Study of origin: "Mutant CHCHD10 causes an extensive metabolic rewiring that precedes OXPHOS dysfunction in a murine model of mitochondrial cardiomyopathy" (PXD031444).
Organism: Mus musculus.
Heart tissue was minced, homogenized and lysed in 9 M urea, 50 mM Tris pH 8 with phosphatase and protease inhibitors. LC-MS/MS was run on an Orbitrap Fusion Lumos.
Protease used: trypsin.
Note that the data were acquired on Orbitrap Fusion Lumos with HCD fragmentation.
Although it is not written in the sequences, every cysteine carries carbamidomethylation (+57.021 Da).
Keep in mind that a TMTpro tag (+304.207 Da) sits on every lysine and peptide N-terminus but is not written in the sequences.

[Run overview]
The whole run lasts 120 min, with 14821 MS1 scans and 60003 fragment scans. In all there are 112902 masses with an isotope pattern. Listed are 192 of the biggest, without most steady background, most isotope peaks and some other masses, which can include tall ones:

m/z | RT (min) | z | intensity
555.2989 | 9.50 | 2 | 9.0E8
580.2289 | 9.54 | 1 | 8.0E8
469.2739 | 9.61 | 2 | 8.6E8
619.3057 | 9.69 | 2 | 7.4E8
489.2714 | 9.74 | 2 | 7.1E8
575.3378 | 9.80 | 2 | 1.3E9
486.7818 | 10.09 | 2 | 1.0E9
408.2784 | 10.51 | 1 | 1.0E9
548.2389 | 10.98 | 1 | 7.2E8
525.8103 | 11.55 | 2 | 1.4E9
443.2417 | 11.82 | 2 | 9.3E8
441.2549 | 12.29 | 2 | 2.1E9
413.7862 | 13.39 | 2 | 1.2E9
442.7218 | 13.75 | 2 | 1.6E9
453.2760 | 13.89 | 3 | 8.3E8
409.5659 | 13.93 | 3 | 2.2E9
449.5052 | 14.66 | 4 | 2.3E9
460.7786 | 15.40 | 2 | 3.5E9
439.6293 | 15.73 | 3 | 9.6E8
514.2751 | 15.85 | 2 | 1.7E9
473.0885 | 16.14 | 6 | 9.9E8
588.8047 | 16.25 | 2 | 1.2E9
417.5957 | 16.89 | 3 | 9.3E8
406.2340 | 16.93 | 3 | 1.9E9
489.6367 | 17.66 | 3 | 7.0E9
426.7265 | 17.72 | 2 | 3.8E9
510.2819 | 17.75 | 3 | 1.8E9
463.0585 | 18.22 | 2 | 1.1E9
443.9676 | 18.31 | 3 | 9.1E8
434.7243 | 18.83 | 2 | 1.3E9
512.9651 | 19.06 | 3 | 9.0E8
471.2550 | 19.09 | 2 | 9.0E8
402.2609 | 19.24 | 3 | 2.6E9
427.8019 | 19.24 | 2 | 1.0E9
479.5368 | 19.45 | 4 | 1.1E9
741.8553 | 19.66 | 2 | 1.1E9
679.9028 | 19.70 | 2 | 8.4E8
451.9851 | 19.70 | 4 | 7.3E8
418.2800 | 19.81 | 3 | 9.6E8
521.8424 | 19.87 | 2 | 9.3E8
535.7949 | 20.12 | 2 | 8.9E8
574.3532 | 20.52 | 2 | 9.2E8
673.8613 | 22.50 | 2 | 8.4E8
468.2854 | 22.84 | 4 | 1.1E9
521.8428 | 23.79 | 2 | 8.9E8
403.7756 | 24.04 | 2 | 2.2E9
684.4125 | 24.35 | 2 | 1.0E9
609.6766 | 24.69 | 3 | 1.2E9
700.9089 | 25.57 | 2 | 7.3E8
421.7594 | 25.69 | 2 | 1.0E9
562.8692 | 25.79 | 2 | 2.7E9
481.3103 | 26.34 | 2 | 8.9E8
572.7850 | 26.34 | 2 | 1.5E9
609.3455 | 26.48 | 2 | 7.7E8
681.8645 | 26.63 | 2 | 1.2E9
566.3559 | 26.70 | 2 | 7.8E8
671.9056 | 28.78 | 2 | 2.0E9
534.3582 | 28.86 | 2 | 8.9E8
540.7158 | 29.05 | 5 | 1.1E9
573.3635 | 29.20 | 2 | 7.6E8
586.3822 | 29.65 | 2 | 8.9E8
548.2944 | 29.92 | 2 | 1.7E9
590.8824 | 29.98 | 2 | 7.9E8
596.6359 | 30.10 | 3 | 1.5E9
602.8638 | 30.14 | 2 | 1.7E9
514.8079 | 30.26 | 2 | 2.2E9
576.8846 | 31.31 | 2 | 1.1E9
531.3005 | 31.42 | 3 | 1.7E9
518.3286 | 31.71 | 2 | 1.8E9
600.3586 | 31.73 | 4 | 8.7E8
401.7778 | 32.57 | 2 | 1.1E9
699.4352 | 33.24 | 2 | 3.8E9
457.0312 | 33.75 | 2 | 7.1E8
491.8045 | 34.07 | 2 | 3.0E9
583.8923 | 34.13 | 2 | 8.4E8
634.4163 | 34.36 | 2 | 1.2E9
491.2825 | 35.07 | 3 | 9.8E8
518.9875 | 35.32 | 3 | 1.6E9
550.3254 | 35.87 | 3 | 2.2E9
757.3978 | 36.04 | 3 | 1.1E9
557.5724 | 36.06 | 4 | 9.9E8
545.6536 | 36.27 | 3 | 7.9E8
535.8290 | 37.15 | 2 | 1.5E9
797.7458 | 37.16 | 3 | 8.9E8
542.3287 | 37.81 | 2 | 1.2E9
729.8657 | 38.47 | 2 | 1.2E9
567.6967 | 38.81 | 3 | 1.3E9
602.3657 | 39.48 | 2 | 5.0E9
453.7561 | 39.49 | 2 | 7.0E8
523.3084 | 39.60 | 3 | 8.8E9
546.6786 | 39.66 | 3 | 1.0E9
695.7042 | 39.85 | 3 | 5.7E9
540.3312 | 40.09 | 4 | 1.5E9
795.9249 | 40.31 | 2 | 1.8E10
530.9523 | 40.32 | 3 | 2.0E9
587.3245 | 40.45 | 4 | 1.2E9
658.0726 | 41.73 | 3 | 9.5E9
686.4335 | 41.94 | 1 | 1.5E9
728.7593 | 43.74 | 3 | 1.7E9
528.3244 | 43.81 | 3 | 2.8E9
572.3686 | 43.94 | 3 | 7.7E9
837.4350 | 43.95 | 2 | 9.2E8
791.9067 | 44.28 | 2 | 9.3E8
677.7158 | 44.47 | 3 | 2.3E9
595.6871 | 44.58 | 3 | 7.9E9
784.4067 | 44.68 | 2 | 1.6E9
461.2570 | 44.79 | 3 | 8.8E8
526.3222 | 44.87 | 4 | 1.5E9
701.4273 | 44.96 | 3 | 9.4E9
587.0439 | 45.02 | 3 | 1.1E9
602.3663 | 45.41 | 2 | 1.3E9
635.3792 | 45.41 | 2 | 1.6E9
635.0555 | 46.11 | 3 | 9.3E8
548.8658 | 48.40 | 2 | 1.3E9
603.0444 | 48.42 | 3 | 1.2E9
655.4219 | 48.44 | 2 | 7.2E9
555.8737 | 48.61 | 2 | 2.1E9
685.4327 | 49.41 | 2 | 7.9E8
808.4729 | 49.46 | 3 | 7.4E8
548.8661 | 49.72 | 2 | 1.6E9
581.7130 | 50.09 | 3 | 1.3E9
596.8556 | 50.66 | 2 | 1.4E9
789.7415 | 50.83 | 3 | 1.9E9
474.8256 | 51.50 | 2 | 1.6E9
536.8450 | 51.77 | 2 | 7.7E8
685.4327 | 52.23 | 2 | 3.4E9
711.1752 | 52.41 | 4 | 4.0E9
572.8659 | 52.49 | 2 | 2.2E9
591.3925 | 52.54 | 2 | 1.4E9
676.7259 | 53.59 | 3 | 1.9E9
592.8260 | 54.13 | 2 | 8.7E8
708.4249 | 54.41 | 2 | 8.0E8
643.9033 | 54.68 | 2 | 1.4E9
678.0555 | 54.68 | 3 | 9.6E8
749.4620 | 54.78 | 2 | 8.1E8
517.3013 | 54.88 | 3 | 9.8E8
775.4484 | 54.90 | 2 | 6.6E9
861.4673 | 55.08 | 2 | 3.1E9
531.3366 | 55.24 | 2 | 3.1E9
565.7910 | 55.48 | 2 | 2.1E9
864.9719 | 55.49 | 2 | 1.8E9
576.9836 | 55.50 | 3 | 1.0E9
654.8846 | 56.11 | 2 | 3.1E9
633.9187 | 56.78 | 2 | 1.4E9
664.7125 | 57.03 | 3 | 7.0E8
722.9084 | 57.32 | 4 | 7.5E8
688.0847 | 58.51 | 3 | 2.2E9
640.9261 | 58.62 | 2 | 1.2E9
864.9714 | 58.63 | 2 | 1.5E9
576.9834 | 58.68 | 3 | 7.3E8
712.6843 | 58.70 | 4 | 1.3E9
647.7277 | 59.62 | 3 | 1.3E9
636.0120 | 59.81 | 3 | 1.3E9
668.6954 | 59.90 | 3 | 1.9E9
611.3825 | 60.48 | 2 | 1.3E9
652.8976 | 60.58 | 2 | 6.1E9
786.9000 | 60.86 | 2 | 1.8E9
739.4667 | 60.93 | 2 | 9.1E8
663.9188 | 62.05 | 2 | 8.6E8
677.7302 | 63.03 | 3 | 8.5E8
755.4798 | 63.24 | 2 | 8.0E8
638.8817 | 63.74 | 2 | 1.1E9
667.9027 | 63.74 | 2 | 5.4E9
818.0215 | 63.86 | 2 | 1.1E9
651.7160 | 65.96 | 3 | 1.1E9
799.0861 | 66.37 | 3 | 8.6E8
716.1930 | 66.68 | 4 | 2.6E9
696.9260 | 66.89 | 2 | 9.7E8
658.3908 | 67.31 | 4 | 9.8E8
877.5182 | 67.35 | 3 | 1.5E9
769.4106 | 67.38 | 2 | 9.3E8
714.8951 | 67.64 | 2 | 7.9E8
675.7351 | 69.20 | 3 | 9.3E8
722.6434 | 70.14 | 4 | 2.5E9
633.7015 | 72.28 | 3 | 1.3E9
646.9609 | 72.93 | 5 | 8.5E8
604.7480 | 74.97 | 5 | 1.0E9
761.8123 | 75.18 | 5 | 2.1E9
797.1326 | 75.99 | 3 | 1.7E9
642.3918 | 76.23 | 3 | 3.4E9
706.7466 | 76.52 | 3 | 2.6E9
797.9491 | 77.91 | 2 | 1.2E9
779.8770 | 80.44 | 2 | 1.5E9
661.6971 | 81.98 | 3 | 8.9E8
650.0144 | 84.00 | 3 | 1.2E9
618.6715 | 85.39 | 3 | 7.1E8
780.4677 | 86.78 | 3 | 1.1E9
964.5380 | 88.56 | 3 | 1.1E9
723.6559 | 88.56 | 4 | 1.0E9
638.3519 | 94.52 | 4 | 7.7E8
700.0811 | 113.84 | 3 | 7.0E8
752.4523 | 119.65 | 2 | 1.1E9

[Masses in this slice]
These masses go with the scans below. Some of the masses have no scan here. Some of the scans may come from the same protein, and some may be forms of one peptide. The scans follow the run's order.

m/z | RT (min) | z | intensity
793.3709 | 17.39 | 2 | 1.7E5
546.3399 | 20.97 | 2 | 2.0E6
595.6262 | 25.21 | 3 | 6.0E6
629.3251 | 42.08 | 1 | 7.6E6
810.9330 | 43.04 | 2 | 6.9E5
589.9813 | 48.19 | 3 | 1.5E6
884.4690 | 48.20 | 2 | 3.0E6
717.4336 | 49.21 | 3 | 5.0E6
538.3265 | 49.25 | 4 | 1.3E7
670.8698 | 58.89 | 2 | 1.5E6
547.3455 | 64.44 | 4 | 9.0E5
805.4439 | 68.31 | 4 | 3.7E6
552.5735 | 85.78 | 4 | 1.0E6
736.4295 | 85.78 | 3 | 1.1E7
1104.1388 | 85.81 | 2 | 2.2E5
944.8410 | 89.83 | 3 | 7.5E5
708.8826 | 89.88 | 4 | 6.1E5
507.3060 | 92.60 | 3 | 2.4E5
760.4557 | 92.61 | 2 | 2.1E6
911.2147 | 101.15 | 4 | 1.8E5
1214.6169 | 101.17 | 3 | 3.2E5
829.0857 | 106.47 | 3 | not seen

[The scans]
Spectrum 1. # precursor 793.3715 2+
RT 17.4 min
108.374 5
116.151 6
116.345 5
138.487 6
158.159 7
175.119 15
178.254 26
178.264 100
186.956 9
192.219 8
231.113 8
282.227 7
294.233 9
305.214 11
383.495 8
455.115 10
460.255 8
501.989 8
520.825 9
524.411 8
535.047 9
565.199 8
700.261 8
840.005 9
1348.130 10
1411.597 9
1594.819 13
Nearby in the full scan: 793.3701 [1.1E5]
Fragment assignments: none
ID: unidentified

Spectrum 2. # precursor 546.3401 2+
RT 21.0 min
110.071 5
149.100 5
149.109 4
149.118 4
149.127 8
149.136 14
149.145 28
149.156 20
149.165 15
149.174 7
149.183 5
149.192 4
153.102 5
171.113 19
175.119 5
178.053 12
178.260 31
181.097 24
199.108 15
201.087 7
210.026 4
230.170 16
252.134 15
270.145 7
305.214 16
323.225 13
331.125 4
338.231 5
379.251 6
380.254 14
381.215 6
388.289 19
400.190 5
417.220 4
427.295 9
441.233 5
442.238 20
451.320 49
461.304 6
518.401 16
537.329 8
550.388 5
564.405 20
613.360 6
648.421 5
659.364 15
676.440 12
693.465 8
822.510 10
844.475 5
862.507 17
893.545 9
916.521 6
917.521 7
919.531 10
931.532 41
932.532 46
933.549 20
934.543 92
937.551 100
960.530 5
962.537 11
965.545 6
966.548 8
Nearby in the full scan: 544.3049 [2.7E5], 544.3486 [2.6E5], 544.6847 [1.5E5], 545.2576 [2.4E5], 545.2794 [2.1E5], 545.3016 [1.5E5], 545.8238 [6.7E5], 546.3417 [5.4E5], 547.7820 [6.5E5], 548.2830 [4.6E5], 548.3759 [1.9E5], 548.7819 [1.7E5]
Fragment assignments: none
ID: none found

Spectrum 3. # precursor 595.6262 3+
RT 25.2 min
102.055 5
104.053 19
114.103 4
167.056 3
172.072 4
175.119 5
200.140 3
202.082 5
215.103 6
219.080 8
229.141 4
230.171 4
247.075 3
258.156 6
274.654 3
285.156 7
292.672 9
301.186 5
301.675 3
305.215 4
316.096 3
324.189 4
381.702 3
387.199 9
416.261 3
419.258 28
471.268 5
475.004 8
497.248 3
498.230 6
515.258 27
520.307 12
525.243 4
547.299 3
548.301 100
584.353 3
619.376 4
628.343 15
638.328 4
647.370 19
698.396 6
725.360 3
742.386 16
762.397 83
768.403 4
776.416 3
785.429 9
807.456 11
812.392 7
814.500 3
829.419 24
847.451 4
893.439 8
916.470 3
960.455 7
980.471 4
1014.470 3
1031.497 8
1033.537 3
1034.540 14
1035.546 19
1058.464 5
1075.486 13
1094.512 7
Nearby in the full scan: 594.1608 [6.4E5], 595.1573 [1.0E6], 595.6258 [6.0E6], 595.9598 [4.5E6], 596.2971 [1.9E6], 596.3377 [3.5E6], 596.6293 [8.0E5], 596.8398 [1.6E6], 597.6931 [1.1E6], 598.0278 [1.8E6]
Fragment assignments: none
ID: no reliable match

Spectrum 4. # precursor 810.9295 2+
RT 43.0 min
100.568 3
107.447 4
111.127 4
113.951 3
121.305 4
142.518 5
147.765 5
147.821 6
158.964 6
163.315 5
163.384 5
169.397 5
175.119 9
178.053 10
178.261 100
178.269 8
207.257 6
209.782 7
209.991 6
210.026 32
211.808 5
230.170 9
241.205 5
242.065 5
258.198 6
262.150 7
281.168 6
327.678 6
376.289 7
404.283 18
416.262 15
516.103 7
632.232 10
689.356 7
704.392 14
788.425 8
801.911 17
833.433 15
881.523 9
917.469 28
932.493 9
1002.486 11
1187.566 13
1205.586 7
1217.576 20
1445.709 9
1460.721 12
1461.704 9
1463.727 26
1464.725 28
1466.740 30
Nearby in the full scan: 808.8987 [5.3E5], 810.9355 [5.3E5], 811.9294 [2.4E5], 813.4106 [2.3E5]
Fragment assignments: none
ID: unidentified

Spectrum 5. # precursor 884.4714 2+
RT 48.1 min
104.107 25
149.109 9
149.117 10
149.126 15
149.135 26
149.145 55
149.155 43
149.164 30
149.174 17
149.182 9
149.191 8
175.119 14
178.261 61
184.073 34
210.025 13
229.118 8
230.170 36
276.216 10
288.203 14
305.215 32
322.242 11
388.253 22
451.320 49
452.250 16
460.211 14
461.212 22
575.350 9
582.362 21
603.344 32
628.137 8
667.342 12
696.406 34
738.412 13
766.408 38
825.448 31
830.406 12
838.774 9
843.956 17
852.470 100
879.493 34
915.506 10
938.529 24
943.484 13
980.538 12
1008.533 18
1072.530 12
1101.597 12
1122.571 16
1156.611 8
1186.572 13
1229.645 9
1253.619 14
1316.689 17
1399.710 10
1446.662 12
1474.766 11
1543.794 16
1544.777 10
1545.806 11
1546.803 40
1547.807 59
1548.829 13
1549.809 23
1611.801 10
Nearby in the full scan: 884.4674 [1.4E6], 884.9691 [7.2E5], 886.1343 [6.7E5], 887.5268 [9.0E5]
Fragment assignments:
* 305.22 = whole tag
* 451.32 = y1+
* 452.25 = b1+
* 582.36 = y2+
* 603.34 = b3-CH4SO+
* 667.34 = b3+
* 696.41 = y3+
* 766.41 = b4-CH4SO+
* 825.45 = y4+
* 830.41 = b4+
* 852.47 = precursor-CH4SO++
* 879.49 = b5-CH4SO+
* 938.53 = y5+
* 943.48 = b5+
* 1008.53 = b6-CH4SO+
* 1072.53 = b6+
* 1101.60 = y6+
* 1122.57 = b7-CH4SO+
* 1186.57 = b7+
* 1229.65 = y7+
* 1253.62 = b8-CH4SO+
* 1316.69 = y8+
ID: M[Oxidation]SQYLENMK
Estimated probability: 99%
From: NADH-cytochrome b5 reductase 3 (Cyb5r3, Q9DCN2)

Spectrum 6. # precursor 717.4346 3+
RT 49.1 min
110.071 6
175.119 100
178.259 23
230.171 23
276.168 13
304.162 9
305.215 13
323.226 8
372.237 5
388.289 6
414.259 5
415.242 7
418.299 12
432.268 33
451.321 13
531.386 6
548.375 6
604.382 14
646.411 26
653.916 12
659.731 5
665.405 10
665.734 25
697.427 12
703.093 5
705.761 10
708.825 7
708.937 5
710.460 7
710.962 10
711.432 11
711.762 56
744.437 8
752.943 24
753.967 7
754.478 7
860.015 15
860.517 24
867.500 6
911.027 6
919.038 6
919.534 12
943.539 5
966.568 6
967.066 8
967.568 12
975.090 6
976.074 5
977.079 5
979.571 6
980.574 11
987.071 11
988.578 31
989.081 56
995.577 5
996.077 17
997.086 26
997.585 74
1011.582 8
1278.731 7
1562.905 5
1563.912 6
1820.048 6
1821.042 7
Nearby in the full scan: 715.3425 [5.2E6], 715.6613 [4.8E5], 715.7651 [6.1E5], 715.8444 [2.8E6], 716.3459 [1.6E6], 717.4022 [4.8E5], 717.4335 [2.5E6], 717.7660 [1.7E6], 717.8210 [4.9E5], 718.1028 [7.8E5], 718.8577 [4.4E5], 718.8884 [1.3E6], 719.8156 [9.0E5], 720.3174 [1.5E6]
Fragment assignments:
* 175.12 = y1+
* 305.22 = whole tag
* 414.26 = y3-H2O+
* 415.24 = y3-NH3+
* 418.30 = b1+
* 432.27 = y3+
* 531.39 = b2+
* 604.38 = b5++
* 646.41 = b3+
* 653.92 = b6++
* 710.46 = b7++
* 710.96 = b7++ M+1
* 711.43 = precursor-H2O+++
* 711.76 = precursor-NH3+++
* 744.44 = y10-NH3++
* 752.94 = y10++
* 753.97 = b8++
* 860.02 = b10++
* 860.52 = b10++ M+1
* 943.54 = y8+
ID: LIDKEVISPDTRR
Estimated probability: 99%
From: NADH-cytochrome b5 reductase 3 (Cyb5r3, Q9DCN2)

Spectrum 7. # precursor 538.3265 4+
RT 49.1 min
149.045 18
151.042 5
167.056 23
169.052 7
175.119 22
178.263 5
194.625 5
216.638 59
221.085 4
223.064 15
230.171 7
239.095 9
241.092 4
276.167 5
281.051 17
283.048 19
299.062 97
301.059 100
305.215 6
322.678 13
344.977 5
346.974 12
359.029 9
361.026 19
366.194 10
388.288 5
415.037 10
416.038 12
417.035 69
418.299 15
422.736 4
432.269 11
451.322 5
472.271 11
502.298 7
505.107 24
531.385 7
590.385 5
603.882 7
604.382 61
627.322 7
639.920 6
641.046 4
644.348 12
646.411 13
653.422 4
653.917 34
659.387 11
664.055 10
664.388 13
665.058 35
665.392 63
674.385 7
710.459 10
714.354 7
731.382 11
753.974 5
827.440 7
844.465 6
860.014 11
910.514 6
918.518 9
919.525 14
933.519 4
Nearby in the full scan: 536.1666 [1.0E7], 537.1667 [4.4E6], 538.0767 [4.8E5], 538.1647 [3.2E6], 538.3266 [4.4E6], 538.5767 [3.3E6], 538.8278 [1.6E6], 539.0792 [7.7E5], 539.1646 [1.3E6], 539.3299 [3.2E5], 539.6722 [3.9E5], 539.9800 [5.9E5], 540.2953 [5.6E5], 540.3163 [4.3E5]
The same neutral mass as scan 6, in a different charge state and at about the same time. The peaks in common include that scan's b3+, b5++, b6++, b7++, b8++, b10++, y1+ and y3+.
Fragment assignments:
* 175.12 = y1+
* 216.64 = y3++
* 305.22 = whole tag
* 322.68 = y5++
* 366.19 = y6++
* 418.30 = b1+
* 422.74 = y7++
* 432.27 = y3+
* 472.27 = y8++
* 502.30 = y10+++
* 531.39 = b2+
* 604.38 = b5++
* 627.32 = y5-NH3+
* 644.35 = y5+
* 646.41 = b3+
* 653.92 = b6++
* 710.46 = b7++
* 714.35 = y6-NH3+
* 731.38 = y6+
* 753.97 = b8++
* 827.44 = y7-NH3+
* 844.47 = y7+
* 860.01 = b10++
ID: LIDKEVISPDTRR
Estimated probability: 99%
From: NADH-cytochrome b5 reductase 3 (Cyb5r3, Q9DCN2)

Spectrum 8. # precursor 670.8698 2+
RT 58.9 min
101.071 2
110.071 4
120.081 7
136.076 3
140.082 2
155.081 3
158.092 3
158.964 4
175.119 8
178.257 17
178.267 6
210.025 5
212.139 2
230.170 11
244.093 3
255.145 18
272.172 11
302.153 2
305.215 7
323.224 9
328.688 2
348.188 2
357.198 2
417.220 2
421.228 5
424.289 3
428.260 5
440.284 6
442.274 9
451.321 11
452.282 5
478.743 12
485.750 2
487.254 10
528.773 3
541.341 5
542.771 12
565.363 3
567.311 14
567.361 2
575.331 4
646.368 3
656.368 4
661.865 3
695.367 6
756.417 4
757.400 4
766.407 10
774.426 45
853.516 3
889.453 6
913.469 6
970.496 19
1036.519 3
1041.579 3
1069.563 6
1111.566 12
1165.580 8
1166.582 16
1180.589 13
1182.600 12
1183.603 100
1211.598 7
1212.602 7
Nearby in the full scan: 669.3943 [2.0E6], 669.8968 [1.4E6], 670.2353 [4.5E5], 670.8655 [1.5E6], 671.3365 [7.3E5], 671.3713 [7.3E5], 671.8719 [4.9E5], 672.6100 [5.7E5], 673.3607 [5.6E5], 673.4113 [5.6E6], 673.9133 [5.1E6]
Fragment assignments:
* 101.07 = Q immonium
* 120.08 = F immonium
* 158.09 = y1-NH3+
* 175.12 = y1+
* 255.15 = y2-NH3+
* 272.17 = y2+
* 305.22 = whole tag
* 424.29 = a1+
* 428.26 = y4+
* 452.28 = b1+
* 567.31 = b2+
* 575.33 = y5+
* 646.37 = y6+
* 661.87 = precursor-H2O++
* 695.37 = b3+
* 757.40 = y7-NH3+
* 766.41 = b4+
* 774.43 = y7+
* 889.45 = y8+
* 913.47 = b5+
* 970.50 = b6+
* 1069.56 = b7+
ID: FDQAFGVPR
Estimated probability: 99%
From: Heat shock protein beta-1 (Hspb1, P14602)

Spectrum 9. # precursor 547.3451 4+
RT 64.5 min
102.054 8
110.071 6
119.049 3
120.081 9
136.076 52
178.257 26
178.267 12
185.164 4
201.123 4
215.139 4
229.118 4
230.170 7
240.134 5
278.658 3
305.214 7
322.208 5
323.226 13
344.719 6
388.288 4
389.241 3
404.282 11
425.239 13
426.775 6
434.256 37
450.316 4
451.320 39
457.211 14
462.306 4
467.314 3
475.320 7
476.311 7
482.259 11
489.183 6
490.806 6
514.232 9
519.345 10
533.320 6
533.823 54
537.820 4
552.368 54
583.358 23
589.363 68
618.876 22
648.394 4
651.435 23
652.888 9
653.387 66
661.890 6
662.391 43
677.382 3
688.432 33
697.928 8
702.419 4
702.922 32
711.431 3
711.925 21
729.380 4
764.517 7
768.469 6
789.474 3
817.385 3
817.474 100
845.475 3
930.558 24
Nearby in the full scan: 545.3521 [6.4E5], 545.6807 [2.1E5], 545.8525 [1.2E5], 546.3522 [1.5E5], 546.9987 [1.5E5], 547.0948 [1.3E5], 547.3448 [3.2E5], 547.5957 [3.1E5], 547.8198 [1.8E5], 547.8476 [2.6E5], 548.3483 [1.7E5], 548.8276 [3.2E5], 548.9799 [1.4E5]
Fragment assignments:
* 201.12 = internal VT
* 305.21 = whole tag
* 426.78 = b2++
* 451.32 = y1+
* 476.31 = b3++
* 533.82 = b4++
* 552.37 = y2+
* 583.36 = b5++
* 618.88 = b6++
* 651.44 = y3+
* 653.39 = b7-H2O++
* 662.39 = b7++
* 702.92 = b8-H2O++
* 711.93 = b8++
* 764.52 = y4+
* 768.47 = b9++
ID: DKVDVASVIVTK
Estimated probability: 99%
From: Signal recognition particle subunit SRP54 (Srp54, P14576)

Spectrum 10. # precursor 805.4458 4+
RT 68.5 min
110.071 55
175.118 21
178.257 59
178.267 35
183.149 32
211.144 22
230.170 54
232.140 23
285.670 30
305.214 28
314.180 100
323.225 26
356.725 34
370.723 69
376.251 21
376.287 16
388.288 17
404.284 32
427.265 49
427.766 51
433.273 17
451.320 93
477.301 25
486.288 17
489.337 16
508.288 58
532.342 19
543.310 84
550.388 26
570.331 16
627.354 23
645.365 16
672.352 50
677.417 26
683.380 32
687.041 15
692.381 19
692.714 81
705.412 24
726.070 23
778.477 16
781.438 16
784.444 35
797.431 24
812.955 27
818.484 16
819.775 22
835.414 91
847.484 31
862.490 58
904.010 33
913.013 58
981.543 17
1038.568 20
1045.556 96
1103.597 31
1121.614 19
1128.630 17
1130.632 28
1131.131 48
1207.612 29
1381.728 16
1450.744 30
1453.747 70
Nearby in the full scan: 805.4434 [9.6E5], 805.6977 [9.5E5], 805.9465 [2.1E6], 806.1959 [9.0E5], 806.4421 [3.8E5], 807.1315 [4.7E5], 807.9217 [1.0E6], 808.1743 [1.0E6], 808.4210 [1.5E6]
Fragment assignments: none
ID: no peptide assigned

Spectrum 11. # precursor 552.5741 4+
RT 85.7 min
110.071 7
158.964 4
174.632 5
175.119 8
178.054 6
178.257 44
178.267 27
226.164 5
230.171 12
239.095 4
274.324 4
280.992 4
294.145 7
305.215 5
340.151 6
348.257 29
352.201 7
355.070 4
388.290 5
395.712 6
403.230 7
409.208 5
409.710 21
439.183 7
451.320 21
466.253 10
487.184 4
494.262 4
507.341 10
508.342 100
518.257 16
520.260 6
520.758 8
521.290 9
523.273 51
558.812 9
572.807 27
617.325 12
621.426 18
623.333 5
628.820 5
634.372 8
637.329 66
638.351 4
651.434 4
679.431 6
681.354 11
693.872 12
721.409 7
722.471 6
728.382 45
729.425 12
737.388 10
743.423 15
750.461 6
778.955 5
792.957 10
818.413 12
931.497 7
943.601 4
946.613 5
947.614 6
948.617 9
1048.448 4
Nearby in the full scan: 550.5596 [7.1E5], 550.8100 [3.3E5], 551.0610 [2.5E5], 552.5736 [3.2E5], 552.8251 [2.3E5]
Fragment assignments:
* 110.07 = H immonium
* 226.16 = y1++
* 305.22 = whole tag
* 409.71 = b4++
* 451.32 = y1+
* 466.25 = b5++
* 508.34 = y2+
* 523.27 = b6++
* 572.81 = b7++
* 621.43 = y3+
* 628.82 = b8-NH3++
* 637.33 = b8++
* 681.35 = b3+
* 693.87 = b9++
* 728.38 = b10-H2O++
* 737.39 = b10++
* 818.41 = b4+
* 931.50 = b5+
ID: DFNHINVELSLLGK
Estimated probability: 99%
From: Large ribosomal subunit protein uL6 (Rpl9, P51410)

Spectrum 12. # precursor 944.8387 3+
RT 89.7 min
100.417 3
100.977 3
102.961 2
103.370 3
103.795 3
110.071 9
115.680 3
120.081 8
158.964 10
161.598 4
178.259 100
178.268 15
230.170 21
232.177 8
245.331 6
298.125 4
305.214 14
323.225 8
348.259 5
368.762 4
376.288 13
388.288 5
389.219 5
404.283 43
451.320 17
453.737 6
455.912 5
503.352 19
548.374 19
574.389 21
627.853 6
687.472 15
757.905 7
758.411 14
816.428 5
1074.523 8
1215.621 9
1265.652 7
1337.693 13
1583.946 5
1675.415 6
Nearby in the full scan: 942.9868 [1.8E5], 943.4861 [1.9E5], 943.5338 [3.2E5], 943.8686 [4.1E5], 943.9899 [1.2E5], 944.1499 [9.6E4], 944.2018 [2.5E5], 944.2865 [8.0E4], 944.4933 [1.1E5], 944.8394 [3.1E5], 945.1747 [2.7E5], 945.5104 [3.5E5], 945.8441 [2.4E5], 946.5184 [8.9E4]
Fragment assignments:
* 120.08 = F immonium
* 305.21 = whole tag
* 376.29 = a1+
* 389.22 = internal LQF
* 404.28 = b1+
* 451.32 = y1+
* 503.35 = b2+
* 548.37 = y2+
* 574.39 = b3+
* 687.47 = b4+
* 757.91 = y9++
ID: VVAIGECGLDFDRLQFCPK
Estimated probability: 90%
From: Deoxyribonuclease TATDN1 (Tatdn1, Q6P8M1)

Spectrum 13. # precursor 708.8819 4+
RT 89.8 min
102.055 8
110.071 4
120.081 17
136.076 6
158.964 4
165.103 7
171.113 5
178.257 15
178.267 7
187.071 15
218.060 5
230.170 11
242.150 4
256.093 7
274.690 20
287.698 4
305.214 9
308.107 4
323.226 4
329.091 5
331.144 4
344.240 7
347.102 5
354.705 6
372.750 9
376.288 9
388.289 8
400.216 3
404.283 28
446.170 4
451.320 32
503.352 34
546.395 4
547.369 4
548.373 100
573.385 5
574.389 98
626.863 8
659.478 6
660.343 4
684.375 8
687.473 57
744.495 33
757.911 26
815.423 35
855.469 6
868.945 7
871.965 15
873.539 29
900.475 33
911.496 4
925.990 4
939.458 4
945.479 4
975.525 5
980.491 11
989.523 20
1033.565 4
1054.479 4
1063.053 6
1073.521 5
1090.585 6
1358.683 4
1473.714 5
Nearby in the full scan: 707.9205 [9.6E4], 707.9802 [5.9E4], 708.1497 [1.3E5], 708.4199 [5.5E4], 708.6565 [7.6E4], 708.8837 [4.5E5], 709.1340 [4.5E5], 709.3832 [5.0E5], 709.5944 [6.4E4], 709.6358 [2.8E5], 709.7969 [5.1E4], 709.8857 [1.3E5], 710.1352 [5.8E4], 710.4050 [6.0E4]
The same neutral mass as scan 12, at another charge and at about the same time. The peaks in common include scan 12's b1+, b2+, b3+, b4+, y1+, y2+ and y9++.
Fragment assignments:
* 102.06 = E immonium
* 120.08 = F immonium
* 171.11 = internal VA
* 187.07 = internal GE
* 218.06 = internal CG
* 242.15 = internal LQ
* 274.69 = y2++
* 305.21 = whole tag
* 308.11 = internal FC
* 329.09 = internal GEC-H2O
* 331.14 = internal CGL
* 347.10 = internal GEC
* 354.71 = y3++
* 376.29 = a1+
* 404.28 = b1+
* 446.17 = internal CGLD
* 451.32 = y1+
* 503.35 = b2+
* 546.40 = a3+
* 548.37 = y2+
* 574.39 = b3+
* 626.86 = y7++
* 659.48 = a4+
* 684.38 = y8++
* 687.47 = b4+
* 744.50 = b5+
* 757.91 = y9++
* 815.42 = y10++
* 855.47 = y4+
* 868.95 = b13++
* 871.97 = y11++
* 873.54 = b6+
* 900.48 = y12++
* 980.49 = y13++
* 989.52 = b15++
* 1033.57 = b7+
* 1063.05 = b16++
* 1073.52 = y15++
* 1090.59 = b8+
ID: VVAIGECGLDFDRLQFCPK
Estimated probability: 99%
From: Deoxyribonuclease TATDN1 (Tatdn1, Q6P8M1)

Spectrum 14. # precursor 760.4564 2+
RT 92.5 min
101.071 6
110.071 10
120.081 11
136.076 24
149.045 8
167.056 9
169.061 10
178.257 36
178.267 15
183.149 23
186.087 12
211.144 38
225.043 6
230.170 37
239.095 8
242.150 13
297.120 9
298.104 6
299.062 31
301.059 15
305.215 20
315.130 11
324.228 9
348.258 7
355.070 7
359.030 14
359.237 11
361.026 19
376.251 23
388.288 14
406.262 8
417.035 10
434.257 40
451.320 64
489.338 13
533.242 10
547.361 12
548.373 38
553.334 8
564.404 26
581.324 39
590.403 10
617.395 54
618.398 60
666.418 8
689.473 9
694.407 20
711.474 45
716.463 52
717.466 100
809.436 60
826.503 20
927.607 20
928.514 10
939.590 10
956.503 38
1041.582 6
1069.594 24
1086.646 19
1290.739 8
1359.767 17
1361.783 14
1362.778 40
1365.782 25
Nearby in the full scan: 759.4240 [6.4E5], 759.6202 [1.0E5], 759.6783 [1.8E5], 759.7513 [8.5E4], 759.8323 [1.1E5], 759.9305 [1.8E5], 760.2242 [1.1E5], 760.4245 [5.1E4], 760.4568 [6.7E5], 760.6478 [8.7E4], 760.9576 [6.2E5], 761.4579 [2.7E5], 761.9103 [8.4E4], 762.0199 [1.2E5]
Fragment assignments:
* 120.08 = F immonium
* 305.22 = whole tag
* 406.26 = a1+
* 434.26 = b1+
* 451.32 = y1+
* 553.33 = a2+
* 564.40 = y2+
* 581.32 = b2+
* 666.42 = a3+
* 694.41 = b3+
* 711.47 = y3+
* 809.44 = b4+
* 826.50 = y4+
* 928.51 = a5+
* 939.59 = y5+
* 956.50 = b5+
* 1069.59 = b6+
* 1086.65 = y6+
ID: EFIDFLK
Estimated probability: 99%
From: Rab5 GDP/GTP exchange factor (Rabgef1, Q9JM13)

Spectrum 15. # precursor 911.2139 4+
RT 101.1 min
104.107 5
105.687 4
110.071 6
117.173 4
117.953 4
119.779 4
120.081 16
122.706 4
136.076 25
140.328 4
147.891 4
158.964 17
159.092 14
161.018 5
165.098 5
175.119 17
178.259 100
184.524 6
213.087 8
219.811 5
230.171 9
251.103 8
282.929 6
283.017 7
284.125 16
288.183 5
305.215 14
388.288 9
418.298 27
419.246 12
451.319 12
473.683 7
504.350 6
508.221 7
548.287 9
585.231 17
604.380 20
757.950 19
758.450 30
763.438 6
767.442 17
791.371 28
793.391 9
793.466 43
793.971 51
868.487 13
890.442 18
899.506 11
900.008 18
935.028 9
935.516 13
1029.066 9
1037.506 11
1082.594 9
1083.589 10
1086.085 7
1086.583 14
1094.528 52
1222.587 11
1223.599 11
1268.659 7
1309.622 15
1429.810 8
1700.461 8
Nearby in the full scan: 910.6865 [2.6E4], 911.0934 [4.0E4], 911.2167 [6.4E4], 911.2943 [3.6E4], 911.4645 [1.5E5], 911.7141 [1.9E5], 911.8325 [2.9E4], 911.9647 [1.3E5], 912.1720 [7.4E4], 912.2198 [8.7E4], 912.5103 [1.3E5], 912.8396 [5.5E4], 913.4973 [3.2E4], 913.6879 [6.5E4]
Fragment assignments:
* 120.08 = F immonium
* 136.08 = Y immonium
* 159.09 = W immonium
* 175.12 = y1+
* 213.09 = internal PD
* 251.10 = internal YS
* 284.13 = internal APD
* 305.22 = whole tag
* 418.30 = b1+
* 419.25 = y3+
* 504.35 = internal KA
* 548.29 = y4+
* 585.23 = internal PDAWD
* 604.38 = b2+
* 757.95 = b7++
* 758.45 = b7++ M+1
* 767.44 = b3+
* 791.37 = y6+
* 793.47 = b8++
* 793.97 = b8++ M+1
* 868.49 = b4+
* 890.44 = y7+
* 899.51 = b10++
* 900.01 = b10++ M+1
* 935.03 = b11++
* 1037.51 = y8+
* 1082.59 = b6+
* 1083.59 = b6+ M+1
* 1094.53 = y9+
* 1222.59 = y10+
* 1223.60 = y10+ M+1
* 1309.62 = y11+
ID: LWYTVDKAPDAWDYSQGFVNEEMIR
Estimated probability: 99%
From: NADH-cytochrome b5 reductase 3 (Cyb5r3, Q9DCN2)

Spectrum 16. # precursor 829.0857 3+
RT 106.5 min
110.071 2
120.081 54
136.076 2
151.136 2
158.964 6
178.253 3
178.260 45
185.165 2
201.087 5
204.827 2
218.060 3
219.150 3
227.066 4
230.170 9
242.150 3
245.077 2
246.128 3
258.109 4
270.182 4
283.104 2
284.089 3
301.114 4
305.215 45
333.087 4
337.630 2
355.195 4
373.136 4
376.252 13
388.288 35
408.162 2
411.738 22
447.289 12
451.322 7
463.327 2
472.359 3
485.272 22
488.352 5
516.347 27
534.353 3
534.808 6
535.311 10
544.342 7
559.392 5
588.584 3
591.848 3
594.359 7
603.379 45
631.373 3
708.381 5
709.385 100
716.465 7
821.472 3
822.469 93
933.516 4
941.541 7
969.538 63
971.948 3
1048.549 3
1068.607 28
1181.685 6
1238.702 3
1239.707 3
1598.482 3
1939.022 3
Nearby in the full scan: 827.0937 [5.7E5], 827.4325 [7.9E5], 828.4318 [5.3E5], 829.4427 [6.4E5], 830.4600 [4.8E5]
Fragment assignments: none
ID: no confident match

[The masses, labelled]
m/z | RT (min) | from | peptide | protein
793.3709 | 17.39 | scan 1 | not assigned | -
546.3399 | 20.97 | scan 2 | not assigned | -
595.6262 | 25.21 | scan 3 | not assigned | -
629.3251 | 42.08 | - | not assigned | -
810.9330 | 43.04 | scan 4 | not assigned | -
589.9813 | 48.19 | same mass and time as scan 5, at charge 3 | M[Oxidation]SQYLENMK | Cyb5r3
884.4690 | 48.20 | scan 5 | M[Oxidation]SQYLENMK | Cyb5r3
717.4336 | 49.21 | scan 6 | LIDKEVISPDTRR | Cyb5r3
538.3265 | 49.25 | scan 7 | LIDKEVISPDTRR | Cyb5r3
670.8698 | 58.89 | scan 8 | FDQAFGVPR | Hspb1
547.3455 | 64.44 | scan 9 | DKVDVASVIVTK | Srp54
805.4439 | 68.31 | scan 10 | not assigned | -
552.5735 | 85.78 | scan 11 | DFNHINVELSLLGK | Rpl9
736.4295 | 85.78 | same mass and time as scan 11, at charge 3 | DFNHINVELSLLGK | Rpl9
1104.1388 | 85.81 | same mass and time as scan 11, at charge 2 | DFNHINVELSLLGK | Rpl9
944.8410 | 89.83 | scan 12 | VVAIGECGLDFDRLQFCPK | Tatdn1
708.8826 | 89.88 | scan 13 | VVAIGECGLDFDRLQFCPK | Tatdn1
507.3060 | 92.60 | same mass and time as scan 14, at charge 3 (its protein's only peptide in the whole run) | EFIDFLK | Rabgef1 (rests on one peptide)
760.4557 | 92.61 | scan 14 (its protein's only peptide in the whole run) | EFIDFLK | Rabgef1 (rests on one peptide)
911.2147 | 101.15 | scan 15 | LWYTVDKAPDAWDYSQGFVNEEMIR | Cyb5r3
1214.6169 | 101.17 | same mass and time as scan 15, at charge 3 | LWYTVDKAPDAWDYSQGFVNEEMIR | Cyb5r3
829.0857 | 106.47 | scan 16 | not assigned | -

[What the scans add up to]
- Scans 5, 6, 7 and 15: 3 peptides of NADH-cytochrome b5 reductase 3 (Cyb5r3, Q9DCN2). These scans cover residues 47-59, 127-135 and 235-259 of its 301 residues.